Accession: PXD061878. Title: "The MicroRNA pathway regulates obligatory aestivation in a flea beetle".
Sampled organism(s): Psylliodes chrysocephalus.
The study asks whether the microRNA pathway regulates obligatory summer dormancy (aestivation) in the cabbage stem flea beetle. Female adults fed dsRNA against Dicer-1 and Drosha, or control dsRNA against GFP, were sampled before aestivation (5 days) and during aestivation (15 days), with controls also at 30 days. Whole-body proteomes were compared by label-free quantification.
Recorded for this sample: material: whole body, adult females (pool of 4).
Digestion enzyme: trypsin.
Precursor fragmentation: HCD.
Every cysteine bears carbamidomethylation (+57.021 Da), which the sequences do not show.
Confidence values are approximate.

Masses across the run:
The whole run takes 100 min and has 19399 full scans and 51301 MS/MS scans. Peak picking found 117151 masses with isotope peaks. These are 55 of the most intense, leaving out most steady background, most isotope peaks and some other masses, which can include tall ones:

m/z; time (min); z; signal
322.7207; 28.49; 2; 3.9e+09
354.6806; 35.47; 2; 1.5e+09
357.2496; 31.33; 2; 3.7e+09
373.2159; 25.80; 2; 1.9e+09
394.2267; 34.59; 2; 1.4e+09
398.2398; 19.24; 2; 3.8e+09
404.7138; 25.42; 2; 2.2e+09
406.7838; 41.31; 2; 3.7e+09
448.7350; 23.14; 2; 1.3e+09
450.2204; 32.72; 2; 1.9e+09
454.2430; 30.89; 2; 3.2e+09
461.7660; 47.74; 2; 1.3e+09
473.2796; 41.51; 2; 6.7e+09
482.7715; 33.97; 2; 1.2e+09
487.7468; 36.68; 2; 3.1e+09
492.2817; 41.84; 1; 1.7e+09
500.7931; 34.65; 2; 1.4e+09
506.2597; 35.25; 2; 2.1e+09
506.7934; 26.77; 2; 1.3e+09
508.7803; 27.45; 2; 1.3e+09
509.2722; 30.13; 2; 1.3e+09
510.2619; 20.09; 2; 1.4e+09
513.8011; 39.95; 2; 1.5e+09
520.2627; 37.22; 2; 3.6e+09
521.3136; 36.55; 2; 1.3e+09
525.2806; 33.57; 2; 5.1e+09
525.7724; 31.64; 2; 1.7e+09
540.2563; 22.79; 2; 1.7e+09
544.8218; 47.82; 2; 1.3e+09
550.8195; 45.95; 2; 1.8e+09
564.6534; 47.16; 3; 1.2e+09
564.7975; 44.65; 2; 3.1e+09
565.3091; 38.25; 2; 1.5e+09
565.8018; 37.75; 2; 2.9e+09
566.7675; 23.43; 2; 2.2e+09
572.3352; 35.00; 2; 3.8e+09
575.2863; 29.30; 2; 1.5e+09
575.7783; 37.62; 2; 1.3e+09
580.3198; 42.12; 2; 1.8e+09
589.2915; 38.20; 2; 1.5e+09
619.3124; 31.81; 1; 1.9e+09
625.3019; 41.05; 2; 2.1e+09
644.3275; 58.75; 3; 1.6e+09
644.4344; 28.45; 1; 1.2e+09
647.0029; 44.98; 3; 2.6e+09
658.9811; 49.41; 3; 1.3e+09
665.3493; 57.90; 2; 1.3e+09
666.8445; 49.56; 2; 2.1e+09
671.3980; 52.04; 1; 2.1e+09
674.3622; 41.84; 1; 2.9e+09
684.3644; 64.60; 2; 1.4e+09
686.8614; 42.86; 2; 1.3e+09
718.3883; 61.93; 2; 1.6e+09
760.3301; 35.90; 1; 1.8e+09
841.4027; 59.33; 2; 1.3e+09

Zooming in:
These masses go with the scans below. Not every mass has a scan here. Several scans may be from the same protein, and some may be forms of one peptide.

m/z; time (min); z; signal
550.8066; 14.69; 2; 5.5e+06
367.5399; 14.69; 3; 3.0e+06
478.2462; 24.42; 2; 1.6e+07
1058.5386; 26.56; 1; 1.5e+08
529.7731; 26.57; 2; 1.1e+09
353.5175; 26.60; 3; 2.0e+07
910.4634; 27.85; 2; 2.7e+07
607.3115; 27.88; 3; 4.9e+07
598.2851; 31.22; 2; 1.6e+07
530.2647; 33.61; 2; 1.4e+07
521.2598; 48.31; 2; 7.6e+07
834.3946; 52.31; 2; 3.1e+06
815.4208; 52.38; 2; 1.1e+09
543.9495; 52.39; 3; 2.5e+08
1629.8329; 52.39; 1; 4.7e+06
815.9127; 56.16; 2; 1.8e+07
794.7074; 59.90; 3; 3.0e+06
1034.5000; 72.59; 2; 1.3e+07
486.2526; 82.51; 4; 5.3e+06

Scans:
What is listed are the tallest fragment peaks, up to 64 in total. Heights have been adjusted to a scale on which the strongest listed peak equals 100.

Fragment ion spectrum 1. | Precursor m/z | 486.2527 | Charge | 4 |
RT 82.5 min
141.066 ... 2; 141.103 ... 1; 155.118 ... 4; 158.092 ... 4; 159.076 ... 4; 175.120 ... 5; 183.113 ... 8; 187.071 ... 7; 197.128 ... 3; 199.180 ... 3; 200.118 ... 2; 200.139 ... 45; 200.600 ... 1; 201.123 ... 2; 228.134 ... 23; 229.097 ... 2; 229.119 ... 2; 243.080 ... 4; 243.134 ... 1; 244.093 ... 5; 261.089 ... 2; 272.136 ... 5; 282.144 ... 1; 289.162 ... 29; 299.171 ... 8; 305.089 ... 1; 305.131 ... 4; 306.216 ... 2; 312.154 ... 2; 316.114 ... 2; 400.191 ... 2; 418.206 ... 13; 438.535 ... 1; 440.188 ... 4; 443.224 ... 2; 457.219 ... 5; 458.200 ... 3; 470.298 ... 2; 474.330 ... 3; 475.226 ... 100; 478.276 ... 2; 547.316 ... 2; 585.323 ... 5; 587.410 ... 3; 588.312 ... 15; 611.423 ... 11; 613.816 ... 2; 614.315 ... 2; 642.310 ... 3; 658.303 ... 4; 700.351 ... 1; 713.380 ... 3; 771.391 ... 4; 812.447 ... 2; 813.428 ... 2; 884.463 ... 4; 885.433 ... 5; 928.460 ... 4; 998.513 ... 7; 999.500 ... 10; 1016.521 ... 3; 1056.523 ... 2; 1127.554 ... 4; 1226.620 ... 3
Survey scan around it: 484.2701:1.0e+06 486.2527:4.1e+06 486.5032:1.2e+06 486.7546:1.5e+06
Matched peaks:
m/z 158.092: y1-NH3
m/z 159.076: AD-CO internal
m/z 175.120: y1
m/z 187.071: AD internal
m/z 200.139: a2
m/z 200.600: y4-H2O^2
m/z 201.123: EV-CO internal
m/z 228.134: b2
m/z 229.119: EV internal
m/z 244.093: DQ internal
m/z 272.136: y3-NH3
m/z 282.144: b3-NH3
m/z 289.162: y3
m/z 299.171: b3
m/z 316.114: ADE internal
m/z 400.191: y4-H2O
m/z 418.206: y4
m/z 443.224: b8^2
m/z 457.219: y5-H2O
m/z 458.200: y5-NH3
m/z 470.298: KDLL internal
m/z 475.226: y5
m/z 588.312: y6
m/z 613.816: b11^2
m/z 614.315: a6
m/z 642.310: b6
m/z 885.433: b8
m/z 998.513: b9
m/z 1226.620: b11
Proposed sequence: NLADEVKDLLDQIGEGGR - confident
Source protein: Myosin heavy chain, muscle (PSYICH_LOCUS1747, A0A9P0CBR1)

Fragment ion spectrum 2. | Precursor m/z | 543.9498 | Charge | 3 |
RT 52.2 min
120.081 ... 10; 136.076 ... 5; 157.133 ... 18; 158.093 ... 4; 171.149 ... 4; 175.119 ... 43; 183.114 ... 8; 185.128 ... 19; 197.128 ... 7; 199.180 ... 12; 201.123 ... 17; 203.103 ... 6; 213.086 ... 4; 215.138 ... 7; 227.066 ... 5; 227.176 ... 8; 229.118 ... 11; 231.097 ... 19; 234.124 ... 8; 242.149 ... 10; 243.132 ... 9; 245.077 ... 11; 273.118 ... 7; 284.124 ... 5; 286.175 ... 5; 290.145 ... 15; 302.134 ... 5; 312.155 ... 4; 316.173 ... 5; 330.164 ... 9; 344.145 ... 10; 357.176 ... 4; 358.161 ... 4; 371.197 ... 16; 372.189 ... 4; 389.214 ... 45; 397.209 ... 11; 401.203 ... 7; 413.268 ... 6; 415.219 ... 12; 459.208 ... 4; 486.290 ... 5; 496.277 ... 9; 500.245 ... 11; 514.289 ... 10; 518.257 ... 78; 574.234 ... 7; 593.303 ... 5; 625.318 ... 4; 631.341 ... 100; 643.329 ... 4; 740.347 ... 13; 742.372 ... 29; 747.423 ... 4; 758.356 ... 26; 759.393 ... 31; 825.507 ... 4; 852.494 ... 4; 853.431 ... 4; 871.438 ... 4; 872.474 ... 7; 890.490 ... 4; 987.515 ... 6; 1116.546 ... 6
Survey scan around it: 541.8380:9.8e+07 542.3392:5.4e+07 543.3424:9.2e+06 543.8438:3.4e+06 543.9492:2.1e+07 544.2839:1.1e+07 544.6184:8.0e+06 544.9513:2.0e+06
Matched peaks:
m/z 157.133: a2
m/z 158.093: y1-NH3
m/z 175.119: y1
m/z 185.128: b2
m/z 201.123: EV-CO internal
m/z 203.103: TE-CO internal
m/z 213.086: TE-H2O internal
m/z 215.138: LE-CO internal
m/z 227.066: ED-H2O internal
m/z 229.118: EV internal
m/z 231.097: TE internal
m/z 242.149: LQ internal
m/z 243.132: LE internal
m/z 245.077: ED internal
m/z 273.118: y2-NH3
m/z 284.124: ATE-H2O internal
m/z 286.175: b3
m/z 290.145: y2
m/z 302.134: ATE internal
m/z 312.155: TEV-H2O internal
m/z 316.173: y5^2
m/z 330.164: TEV internal
m/z 344.145: VED internal
m/z 357.176: DLQ internal
m/z 358.161: EVE internal
m/z 372.189: y3-NH3
m/z 389.214: y3
m/z 397.209: b4-H2O
m/z 401.203: ATEV internal
m/z 415.219: b4
m/z 459.208: TEVE internal
m/z 486.290: a5
m/z 496.277: b5-H2O
m/z 500.245: y4-H2O
m/z 514.289: b5
m/z 518.257: y4
m/z 625.318: b6-H2O
m/z 631.341: y5
m/z 643.329: b6
m/z 740.347: b7-H2O
m/z 742.372: y6-NH3
m/z 758.356: b7
m/z 759.393: y6
m/z 853.431: b8-H2O
m/z 871.438: b8
m/z 872.474: y7
m/z 987.515: y8
m/z 1116.546: y9
Proposed sequence: LATEVEDLQLEVDR - confident
Source protein: Myosin heavy chain, muscle (PSYICH_LOCUS1747, A0A9P0CBR1)

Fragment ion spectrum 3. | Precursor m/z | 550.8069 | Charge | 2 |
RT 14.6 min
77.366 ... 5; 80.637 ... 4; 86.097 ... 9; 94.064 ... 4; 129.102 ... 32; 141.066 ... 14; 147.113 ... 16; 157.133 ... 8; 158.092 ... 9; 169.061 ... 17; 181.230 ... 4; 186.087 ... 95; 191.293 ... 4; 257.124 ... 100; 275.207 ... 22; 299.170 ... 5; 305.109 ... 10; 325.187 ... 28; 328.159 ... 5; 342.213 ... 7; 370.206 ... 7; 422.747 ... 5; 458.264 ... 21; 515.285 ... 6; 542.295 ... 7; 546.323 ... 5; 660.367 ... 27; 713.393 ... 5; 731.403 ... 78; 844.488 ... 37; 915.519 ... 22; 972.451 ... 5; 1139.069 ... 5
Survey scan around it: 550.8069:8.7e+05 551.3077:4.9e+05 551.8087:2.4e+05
Matched peaks:
m/z 86.097: L/I immonium
m/z 129.102: y1-H2O
m/z 147.113: y1
m/z 158.092: a2
m/z 169.061: b2-NH3
m/z 186.087: b2
m/z 257.124: b3
m/z 275.207: y2
m/z 299.170: NAI internal
m/z 328.159: ANAA internal
m/z 342.213: a4
m/z 370.206: b4
m/z 422.747: y8^2
m/z 458.264: y9^2
m/z 515.285: y10^2
m/z 542.295: prec-NH3^2
m/z 546.323: y5
m/z 660.367: y6
m/z 713.393: y7-H2O
m/z 731.403: y7
m/z 844.488: y8
m/z 915.519: y9
Proposed sequence: ANAIANAAEKK - confident
Source protein: Myosin heavy chain, muscle (PSYICH_LOCUS1747, A0A9P0CBR1)

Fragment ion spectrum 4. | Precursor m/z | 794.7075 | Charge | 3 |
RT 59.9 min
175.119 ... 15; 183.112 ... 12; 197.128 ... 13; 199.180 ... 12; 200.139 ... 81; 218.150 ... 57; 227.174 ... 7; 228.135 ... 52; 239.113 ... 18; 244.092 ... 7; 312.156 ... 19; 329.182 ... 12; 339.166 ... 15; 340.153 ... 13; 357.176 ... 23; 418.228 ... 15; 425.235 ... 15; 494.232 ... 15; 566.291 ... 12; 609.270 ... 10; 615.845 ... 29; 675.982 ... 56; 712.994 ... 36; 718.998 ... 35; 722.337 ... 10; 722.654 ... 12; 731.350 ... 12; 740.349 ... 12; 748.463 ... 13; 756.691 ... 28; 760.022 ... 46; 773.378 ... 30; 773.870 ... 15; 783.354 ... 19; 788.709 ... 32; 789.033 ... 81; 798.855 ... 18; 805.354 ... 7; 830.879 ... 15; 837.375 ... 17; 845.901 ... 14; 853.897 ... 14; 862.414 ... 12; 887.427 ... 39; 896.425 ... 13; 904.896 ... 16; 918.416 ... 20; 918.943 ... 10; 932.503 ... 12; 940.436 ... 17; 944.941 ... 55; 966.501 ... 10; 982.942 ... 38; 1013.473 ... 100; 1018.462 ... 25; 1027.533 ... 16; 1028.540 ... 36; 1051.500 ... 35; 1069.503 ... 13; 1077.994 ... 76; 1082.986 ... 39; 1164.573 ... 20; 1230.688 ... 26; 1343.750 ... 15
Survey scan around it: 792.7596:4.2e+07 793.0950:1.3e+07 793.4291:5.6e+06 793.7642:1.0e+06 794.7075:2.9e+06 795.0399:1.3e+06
Matched peaks:
m/z 200.139: a2
m/z 218.150: y2
m/z 228.135: b2
m/z 239.113: b4-NH3^2
m/z 329.182: a3
m/z 339.166: b3-H2O
m/z 340.153: b3-NH3
m/z 357.176: b3
m/z 418.228: y4
m/z 494.232: b4
m/z 609.270: b5
m/z 675.982: y17^3
m/z 718.998: y18^3
m/z 722.337: b6
m/z 756.691: y19^3
m/z 773.378: y13^2
m/z 788.709: prec-H2O^3
m/z 789.033: prec-NH3^3
m/z 805.354: y7
m/z 830.879: y14^2
m/z 837.375: b7
m/z 853.897: b14^2
m/z 887.427: y15^2
m/z 918.416: b15^2
m/z 944.941: y16^2
m/z 982.942: b16^2
m/z 1013.473: y17^2
m/z 1018.462: b17^2
m/z 1077.994: y18^2
m/z 1082.986: b18^2
Proposed sequence: NLEHDLDNIREQ[Deamidated]VEEEAEAK - leaning; or NLEHDLDN[Deamidated]IREQVEEEAEAK - doubtful
Too few site-determining ions to place the modification firmly.
Source protein: Myosin heavy chain, muscle (PSYICH_LOCUS1747, A0A9P0CBR1)

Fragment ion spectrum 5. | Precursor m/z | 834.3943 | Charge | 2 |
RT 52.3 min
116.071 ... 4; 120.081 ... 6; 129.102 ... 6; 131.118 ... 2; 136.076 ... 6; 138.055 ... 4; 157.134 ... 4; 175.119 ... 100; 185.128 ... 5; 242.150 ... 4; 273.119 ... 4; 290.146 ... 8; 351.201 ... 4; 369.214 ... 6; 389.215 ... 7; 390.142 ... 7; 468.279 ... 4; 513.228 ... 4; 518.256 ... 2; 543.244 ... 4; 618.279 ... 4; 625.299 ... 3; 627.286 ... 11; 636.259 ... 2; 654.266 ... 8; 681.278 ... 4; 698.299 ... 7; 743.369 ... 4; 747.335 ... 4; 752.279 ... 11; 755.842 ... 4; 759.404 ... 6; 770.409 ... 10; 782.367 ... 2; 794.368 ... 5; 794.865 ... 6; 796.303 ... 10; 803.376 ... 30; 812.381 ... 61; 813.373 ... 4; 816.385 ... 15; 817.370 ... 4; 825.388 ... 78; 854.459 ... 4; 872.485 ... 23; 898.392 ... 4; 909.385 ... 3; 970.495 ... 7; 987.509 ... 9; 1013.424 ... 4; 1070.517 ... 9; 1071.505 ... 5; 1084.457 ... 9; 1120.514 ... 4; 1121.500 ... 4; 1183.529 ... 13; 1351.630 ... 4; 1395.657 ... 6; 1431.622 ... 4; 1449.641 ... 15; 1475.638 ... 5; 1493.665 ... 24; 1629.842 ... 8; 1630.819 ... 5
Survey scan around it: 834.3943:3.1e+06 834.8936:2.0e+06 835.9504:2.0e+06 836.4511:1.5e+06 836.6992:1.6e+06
Compared with scan 2, the neutral mass is about 37.95 Da heavier. Shared peaks include that scan's b2, y1, y2, y3, y4, y6, y7 and y8. Moved by the same mass: scan 2's b6 to 681.278, b7 to 796.303, b8 to 909.385.
Matched peaks:
m/z 157.134: a2
m/z 175.119: y1
m/z 185.128: b2
m/z 242.150: LQ internal
m/z 273.119: y2-NH3
m/z 290.146: y2
m/z 389.215: y3
m/z 518.256: y4
m/z 618.279: y10-H2O^2
m/z 627.286: y10^2
m/z 681.278: b6
m/z 759.404: y6
m/z 796.303: b7
m/z 825.388: prec-H2O^2
m/z 872.485: y7
m/z 909.385: b8
m/z 987.509: y8
m/z 1493.665: b13
Proposed sequence: LATEVEDLQLEVDR and a calcium ion in place of two protons (+37.947 Da), position not fixed by the fragments - fairly confident
Source protein: Myosin heavy chain, muscle (PSYICH_LOCUS1747, A0A9P0CBR1)

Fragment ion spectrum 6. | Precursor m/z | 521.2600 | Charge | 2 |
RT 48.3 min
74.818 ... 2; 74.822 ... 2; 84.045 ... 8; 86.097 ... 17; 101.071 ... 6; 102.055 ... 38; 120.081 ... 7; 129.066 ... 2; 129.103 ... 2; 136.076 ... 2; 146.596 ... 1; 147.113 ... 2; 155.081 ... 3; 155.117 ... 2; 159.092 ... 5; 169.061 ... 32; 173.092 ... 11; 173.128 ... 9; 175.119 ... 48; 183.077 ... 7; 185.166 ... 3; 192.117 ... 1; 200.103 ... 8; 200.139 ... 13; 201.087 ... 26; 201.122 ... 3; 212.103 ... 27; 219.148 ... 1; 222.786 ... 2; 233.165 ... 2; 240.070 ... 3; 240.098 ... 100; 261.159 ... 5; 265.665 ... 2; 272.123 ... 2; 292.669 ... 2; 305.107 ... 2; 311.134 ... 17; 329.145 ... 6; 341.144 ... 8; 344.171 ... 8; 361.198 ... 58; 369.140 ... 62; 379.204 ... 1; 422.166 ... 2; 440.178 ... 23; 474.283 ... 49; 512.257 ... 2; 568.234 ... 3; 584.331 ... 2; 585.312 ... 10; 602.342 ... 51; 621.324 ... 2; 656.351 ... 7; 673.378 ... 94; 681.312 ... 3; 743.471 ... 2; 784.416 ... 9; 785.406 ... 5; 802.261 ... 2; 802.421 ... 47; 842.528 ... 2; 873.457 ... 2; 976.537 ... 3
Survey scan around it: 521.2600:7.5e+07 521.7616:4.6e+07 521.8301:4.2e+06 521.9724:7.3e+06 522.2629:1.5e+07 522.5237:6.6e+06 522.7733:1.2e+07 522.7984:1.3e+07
Matched peaks:
m/z 84.045: E-H2O immonium
m/z 86.097: L/I immonium
m/z 101.071: Q immonium
m/z 102.055: E immonium
m/z 159.092: W immonium
m/z 169.061: b2
m/z 173.092: AE-CO internal
m/z 175.119: y1
m/z 183.077: AE-H2O internal
m/z 200.103: AQ internal
m/z 201.087: AE internal
m/z 212.103: a3
m/z 240.098: b3
m/z 272.123: AEA internal
m/z 311.134: EAQ-H2O internal
m/z 329.145: EAQ internal
m/z 341.144: a4
m/z 344.171: y2-NH3
m/z 361.198: y2
m/z 369.140: b4
m/z 422.166: b5-H2O
m/z 440.178: b5
m/z 474.283: y3
m/z 512.257: prec-H2O^2
m/z 568.234: b6
m/z 584.331: y4-H2O
m/z 585.312: y4-NH3
m/z 602.342: y4
m/z 656.351: y5-NH3
m/z 673.378: y5
m/z 784.416: y6-H2O
m/z 802.421: y6
m/z 873.457: y7
Proposed sequence: AN[Ammonia-loss]AEAQLWR - leaning
Source protein: Myosin heavy chain, muscle (PSYICH_LOCUS1747, A0A9P0CBR1), if the peptide is right

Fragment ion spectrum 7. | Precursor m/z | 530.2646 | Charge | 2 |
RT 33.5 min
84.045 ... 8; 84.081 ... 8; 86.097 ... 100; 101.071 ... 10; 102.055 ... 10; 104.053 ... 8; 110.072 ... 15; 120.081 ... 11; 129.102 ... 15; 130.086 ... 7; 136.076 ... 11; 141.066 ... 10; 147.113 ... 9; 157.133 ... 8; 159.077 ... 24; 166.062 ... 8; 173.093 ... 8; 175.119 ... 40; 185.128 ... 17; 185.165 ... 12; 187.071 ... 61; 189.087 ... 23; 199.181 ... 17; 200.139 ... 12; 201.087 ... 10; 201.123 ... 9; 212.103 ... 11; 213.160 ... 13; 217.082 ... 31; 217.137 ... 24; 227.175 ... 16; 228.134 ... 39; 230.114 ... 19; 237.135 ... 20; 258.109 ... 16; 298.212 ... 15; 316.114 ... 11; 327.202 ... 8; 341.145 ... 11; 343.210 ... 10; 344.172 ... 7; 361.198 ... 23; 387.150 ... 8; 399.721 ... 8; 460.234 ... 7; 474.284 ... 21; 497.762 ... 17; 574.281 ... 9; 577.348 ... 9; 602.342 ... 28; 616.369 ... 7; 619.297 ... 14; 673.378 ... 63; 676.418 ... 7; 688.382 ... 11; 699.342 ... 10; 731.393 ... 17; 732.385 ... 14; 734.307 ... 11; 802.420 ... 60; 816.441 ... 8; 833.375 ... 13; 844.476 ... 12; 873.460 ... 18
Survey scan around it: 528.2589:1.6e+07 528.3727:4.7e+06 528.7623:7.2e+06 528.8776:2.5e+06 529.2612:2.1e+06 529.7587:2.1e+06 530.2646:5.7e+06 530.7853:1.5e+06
Matched peaks:
m/z 84.045: E-H2O immonium
m/z 86.097: L/I immonium
m/z 101.071: Q immonium
m/z 102.055: E immonium
m/z 159.077: a2
m/z 173.093: AE-CO internal
m/z 175.119: y1
m/z 187.071: b2
m/z 201.087: AE internal
m/z 230.114: a3
m/z 258.109: b3
m/z 316.114: N[Deamidated]AE internal
m/z 344.172: y2-NH3
m/z 361.198: y2
m/z 387.150: b4
m/z 474.284: y3
m/z 602.342: y4
m/z 673.378: y5
m/z 802.420: y6
m/z 873.460: y7
Proposed sequence: AN[Deamidated]AEAQLWR - confident
Source protein: Myosin heavy chain, muscle (PSYICH_LOCUS1747, A0A9P0CBR1)

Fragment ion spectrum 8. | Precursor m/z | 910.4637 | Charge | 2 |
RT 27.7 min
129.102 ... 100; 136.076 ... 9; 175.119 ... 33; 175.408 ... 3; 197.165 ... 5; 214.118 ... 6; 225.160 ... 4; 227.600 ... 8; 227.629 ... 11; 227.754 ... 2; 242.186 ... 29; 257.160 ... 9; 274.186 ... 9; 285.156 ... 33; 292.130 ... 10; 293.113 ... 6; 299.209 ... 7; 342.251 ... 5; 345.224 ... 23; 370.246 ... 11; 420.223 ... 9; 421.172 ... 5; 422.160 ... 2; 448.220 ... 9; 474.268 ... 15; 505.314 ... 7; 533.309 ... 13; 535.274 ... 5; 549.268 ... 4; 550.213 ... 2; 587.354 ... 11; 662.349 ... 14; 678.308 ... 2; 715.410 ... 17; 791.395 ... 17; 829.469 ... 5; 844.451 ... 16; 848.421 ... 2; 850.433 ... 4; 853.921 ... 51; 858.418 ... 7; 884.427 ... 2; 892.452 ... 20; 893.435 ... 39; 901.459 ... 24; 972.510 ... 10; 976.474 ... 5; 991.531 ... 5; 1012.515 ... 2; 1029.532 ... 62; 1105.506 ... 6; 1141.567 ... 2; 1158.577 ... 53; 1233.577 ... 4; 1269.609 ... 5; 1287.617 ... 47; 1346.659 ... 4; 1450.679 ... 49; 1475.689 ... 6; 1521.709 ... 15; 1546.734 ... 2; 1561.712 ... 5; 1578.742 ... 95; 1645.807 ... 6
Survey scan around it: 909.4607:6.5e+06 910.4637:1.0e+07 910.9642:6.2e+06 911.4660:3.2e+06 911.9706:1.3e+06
Matched peaks:
m/z 136.076: Y immonium
m/z 175.119: y1
m/z 225.160: b2-NH3
m/z 242.186: b2
m/z 257.160: y2-NH3
m/z 274.186: y2
m/z 292.130: GAY internal
m/z 293.113: YE internal
m/z 299.209: b3
m/z 342.251: a4
m/z 345.224: y3
m/z 370.246: b4
m/z 420.223: KGAY internal
m/z 421.172: GAYE internal
m/z 474.268: y4
m/z 505.314: a5
m/z 533.309: b5
m/z 587.354: y5
m/z 662.349: b6
m/z 715.410: y6
m/z 791.395: b7
m/z 844.451: y7
m/z 848.421: b8
m/z 853.921: y15^2
m/z 901.459: prec-H2O^2
m/z 972.510: y8
m/z 976.474: b9
m/z 1012.515: y9-NH3
m/z 1029.532: y9
m/z 1105.506: b10
m/z 1158.577: y10
m/z 1233.577: b11
m/z 1269.609: y11-H2O
m/z 1287.617: y11
m/z 1346.659: b12
m/z 1450.679: y12
m/z 1475.689: b13
m/z 1521.709: y13
m/z 1546.734: b14
m/z 1561.712: y14-NH3
m/z 1578.742: y14
m/z 1645.807: b15
Proposed sequence: LKGAYEEGQEQLEAVR - confident
Source protein: Myosin heavy chain, muscle (PSYICH_LOCUS1747, A0A9P0CBR1)

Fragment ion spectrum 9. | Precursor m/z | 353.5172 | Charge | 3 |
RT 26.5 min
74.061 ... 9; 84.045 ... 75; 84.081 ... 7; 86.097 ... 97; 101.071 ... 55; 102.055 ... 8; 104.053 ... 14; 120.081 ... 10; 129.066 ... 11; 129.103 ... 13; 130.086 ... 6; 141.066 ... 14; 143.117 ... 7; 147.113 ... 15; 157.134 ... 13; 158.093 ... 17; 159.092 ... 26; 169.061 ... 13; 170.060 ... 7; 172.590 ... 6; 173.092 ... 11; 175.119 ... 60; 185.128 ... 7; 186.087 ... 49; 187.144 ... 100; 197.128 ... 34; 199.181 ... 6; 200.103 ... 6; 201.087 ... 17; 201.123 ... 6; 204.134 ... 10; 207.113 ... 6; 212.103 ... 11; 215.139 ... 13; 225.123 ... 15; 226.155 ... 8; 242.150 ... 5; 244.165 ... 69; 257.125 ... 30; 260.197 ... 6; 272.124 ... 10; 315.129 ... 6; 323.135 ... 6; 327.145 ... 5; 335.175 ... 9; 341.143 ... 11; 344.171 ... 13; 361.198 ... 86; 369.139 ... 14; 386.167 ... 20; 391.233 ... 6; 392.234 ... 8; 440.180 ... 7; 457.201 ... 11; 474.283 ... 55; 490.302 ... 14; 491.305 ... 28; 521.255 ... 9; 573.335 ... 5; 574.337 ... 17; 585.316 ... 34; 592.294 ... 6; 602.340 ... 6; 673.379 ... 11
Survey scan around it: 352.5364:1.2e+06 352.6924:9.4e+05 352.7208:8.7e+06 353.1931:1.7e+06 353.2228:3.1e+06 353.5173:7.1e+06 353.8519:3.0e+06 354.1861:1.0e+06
Compared with scan 7, this peptide measures about 0.98 Da lighter. The peaks in common include that scan's y1, y2, y3, y4 and y5. Shifted by that mass: scan 7's b2 to 186.087, b3 to 257.125, b4 to 386.167.
Matched peaks:
m/z 84.045: E-H2O immonium
m/z 86.097: L/I immonium
m/z 101.071: Q immonium
m/z 102.055: E immonium
m/z 158.093: a2
m/z 159.092: W immonium
m/z 169.061: b2-NH3
m/z 172.590: y2-NH3^2
m/z 173.092: AE-CO internal
m/z 175.119: y1
m/z 186.087: b2
m/z 200.103: AQ internal
m/z 201.087: AE internal
m/z 242.150: QL internal
m/z 257.125: b3
m/z 272.124: AEA internal
m/z 315.129: NAE internal
m/z 344.171: y2-NH3
m/z 361.198: y2
m/z 369.139: b4-NH3
m/z 386.167: b4
m/z 440.180: b5-NH3
m/z 457.201: b5
m/z 474.283: y3
m/z 585.316: y4-NH3
m/z 602.340: y4
m/z 673.379: y5
Proposed sequence: ANAEAQLWR - confident
Source protein: Myosin heavy chain, muscle (PSYICH_LOCUS1747, A0A9P0CBR1)

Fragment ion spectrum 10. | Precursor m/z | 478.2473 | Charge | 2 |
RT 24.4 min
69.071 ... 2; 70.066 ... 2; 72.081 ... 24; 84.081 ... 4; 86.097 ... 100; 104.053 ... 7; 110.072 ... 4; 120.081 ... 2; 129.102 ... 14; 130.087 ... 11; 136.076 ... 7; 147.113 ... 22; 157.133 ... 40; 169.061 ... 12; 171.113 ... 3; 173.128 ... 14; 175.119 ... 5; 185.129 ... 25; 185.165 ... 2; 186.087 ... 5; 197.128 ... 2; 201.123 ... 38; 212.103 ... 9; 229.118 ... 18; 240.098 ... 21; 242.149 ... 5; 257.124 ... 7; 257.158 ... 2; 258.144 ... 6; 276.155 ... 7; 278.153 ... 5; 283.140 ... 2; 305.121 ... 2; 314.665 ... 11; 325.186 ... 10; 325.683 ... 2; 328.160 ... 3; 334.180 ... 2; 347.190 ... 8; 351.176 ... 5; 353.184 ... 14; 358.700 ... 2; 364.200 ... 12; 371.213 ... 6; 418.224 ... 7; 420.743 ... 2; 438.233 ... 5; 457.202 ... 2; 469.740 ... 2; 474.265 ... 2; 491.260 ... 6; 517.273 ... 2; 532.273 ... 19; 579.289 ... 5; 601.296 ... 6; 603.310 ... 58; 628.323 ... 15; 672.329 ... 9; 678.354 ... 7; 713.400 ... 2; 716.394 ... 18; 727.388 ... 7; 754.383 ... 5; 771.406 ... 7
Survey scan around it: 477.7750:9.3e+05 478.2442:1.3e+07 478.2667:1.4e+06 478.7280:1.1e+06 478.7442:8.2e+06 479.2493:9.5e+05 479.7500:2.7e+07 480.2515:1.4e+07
Matched peaks:
m/z 84.081: K-NH3 immonium
m/z 86.097: L/I immonium
m/z 129.102: y1-H2O
m/z 130.087: y1-NH3
m/z 147.113: y1
m/z 157.133: AI-CO internal
m/z 169.061: b2
m/z 185.129: AI internal
m/z 186.087: AN internal
m/z 212.103: a3
m/z 240.098: b3
m/z 257.124: ANA internal
m/z 258.144: y2-H2O
m/z 276.155: y2
m/z 325.186: a4
m/z 328.160: ANAA internal
m/z 347.190: y3
m/z 353.184: b4
m/z 358.700: y7^2
m/z 532.273: y5
m/z 603.310: y6
m/z 716.394: y7
Proposed sequence: AN[Ammonia-loss]AIANAAEK - tentative
Source protein: Myosin heavy chain, muscle (PSYICH_LOCUS1747, A0A9P0CBR1), if the peptide is right

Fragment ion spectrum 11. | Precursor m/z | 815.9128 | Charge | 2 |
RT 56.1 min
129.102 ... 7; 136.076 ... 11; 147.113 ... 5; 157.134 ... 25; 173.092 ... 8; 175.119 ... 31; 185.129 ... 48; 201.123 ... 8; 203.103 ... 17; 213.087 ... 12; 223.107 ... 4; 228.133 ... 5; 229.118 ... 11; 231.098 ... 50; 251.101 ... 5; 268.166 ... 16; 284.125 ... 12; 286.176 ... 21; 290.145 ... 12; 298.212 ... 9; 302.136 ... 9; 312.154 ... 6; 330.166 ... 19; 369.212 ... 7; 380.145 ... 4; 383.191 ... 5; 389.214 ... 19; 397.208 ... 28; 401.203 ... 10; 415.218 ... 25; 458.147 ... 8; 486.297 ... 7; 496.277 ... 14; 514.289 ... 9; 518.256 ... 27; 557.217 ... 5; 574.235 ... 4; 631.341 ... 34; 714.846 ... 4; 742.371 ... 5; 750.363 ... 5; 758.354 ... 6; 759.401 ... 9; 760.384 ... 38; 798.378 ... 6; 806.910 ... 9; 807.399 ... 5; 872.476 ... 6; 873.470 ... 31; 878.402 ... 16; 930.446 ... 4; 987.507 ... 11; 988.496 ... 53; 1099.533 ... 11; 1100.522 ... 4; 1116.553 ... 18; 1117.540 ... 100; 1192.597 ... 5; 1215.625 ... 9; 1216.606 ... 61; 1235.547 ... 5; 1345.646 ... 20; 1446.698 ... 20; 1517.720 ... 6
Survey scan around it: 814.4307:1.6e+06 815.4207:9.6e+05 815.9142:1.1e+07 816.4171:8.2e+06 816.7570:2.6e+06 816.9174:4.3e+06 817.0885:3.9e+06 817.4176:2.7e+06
Against scan 2, this peptide measures about 0.98 Da heavier. Recurring here: scan 2's b4, b5, b7, y1, y2, y3, y4 and y5. Moved by the same mass: scan 2's y6 to 760.384, y7 to 873.470, y8 to 988.496, y9 to 1117.540.
Matched peaks:
m/z 157.134: a2
m/z 173.092: AT internal
m/z 175.119: y1
m/z 185.129: b2
m/z 201.123: EV-CO internal
m/z 203.103: TE-CO internal
m/z 213.087: TE-H2O internal
m/z 229.118: EV internal
m/z 231.098: TE internal
m/z 268.166: b3-H2O
m/z 284.125: ATE-H2O internal
m/z 286.176: b3
m/z 290.145: y2
m/z 302.136: ATE internal
m/z 312.154: TEV-H2O internal
m/z 330.166: TEV internal
m/z 389.214: y3
m/z 397.208: b4-H2O
m/z 401.203: ATEV internal
m/z 415.218: b4
m/z 496.277: b5-H2O
m/z 514.289: b5
m/z 518.256: y4
m/z 631.341: y5
m/z 714.846: y12-H2O^2
m/z 742.371: y6-H2O
m/z 750.363: y13-H2O^2
m/z 758.354: b7
m/z 760.384: y6
m/z 806.910: prec-H2O^2
m/z 807.399: prec-NH3^2
m/z 873.470: y7
m/z 988.496: y8
m/z 1099.533: y9-H2O
m/z 1117.540: y9
m/z 1216.606: y10
m/z 1345.646: y11
m/z 1446.698: y12
m/z 1517.720: y13
Proposed sequence: LATEVEDLQ[Deamidated]LEVDR - confident
Source protein: Myosin heavy chain, muscle (PSYICH_LOCUS1747, A0A9P0CBR1)

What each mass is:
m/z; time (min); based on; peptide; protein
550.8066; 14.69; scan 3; ANAIANAAEKK; Myosin heavy chain, muscle (A0A9P0CBR1)
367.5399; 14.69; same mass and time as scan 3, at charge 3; ANAIANAAEKK; Myosin heavy chain, muscle (A0A9P0CBR1)
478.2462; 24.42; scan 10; AN[Ammonia-loss]AIANAAEK (uncertain); Myosin heavy chain, muscle (A0A9P0CBR1), if the peptide is right
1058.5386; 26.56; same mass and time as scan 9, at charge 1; ANAEAQLWR; Myosin heavy chain, muscle (A0A9P0CBR1)
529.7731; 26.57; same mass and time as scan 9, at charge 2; ANAEAQLWR; Myosin heavy chain, muscle (A0A9P0CBR1)
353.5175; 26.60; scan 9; ANAEAQLWR; Myosin heavy chain, muscle (A0A9P0CBR1)
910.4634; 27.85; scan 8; LKGAYEEGQEQLEAVR; Myosin heavy chain, muscle (A0A9P0CBR1)
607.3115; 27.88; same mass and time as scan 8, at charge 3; LKGAYEEGQEQLEAVR; Myosin heavy chain, muscle (A0A9P0CBR1)
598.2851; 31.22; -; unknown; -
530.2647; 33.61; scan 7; AN[Deamidated]AEAQLWR; Myosin heavy chain, muscle (A0A9P0CBR1)
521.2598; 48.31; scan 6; AN[Ammonia-loss]AEAQLWR (uncertain); Myosin heavy chain, muscle (A0A9P0CBR1), if the peptide is right
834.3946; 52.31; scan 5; LATEVEDLQLEVDR with a calcium ion in place of two protons (+37.947 Da) (unlocalised); Myosin heavy chain, muscle (A0A9P0CBR1)
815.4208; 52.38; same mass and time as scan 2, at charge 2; LATEVEDLQLEVDR; Myosin heavy chain, muscle (A0A9P0CBR1)
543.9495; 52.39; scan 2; LATEVEDLQLEVDR; Myosin heavy chain, muscle (A0A9P0CBR1)
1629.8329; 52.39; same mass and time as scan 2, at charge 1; LATEVEDLQLEVDR; Myosin heavy chain, muscle (A0A9P0CBR1)
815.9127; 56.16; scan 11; LATEVEDLQ[Deamidated]LEVDR; Myosin heavy chain, muscle (A0A9P0CBR1)
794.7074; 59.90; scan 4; NLEHDLDNIREQ[Deamidated]VEEEAEAK (site uncertain); Myosin heavy chain, muscle (A0A9P0CBR1)
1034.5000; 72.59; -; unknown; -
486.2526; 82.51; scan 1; NLADEVKDLLDQIGEGGR; Myosin heavy chain, muscle (A0A9P0CBR1)

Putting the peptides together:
- Scans 1, 2, 3, 4, 5, 7, 8, 9 and 11: 6 peptides of Myosin heavy chain, muscle (PSYICH_LOCUS1747, A0A9P0CBR1). These scans cover residues 1332-1351, 1361-1369, 1418-1442, 1481-1496 and 1501-1518 of its 1962 residues. Scans 6 and 10 may belong here too.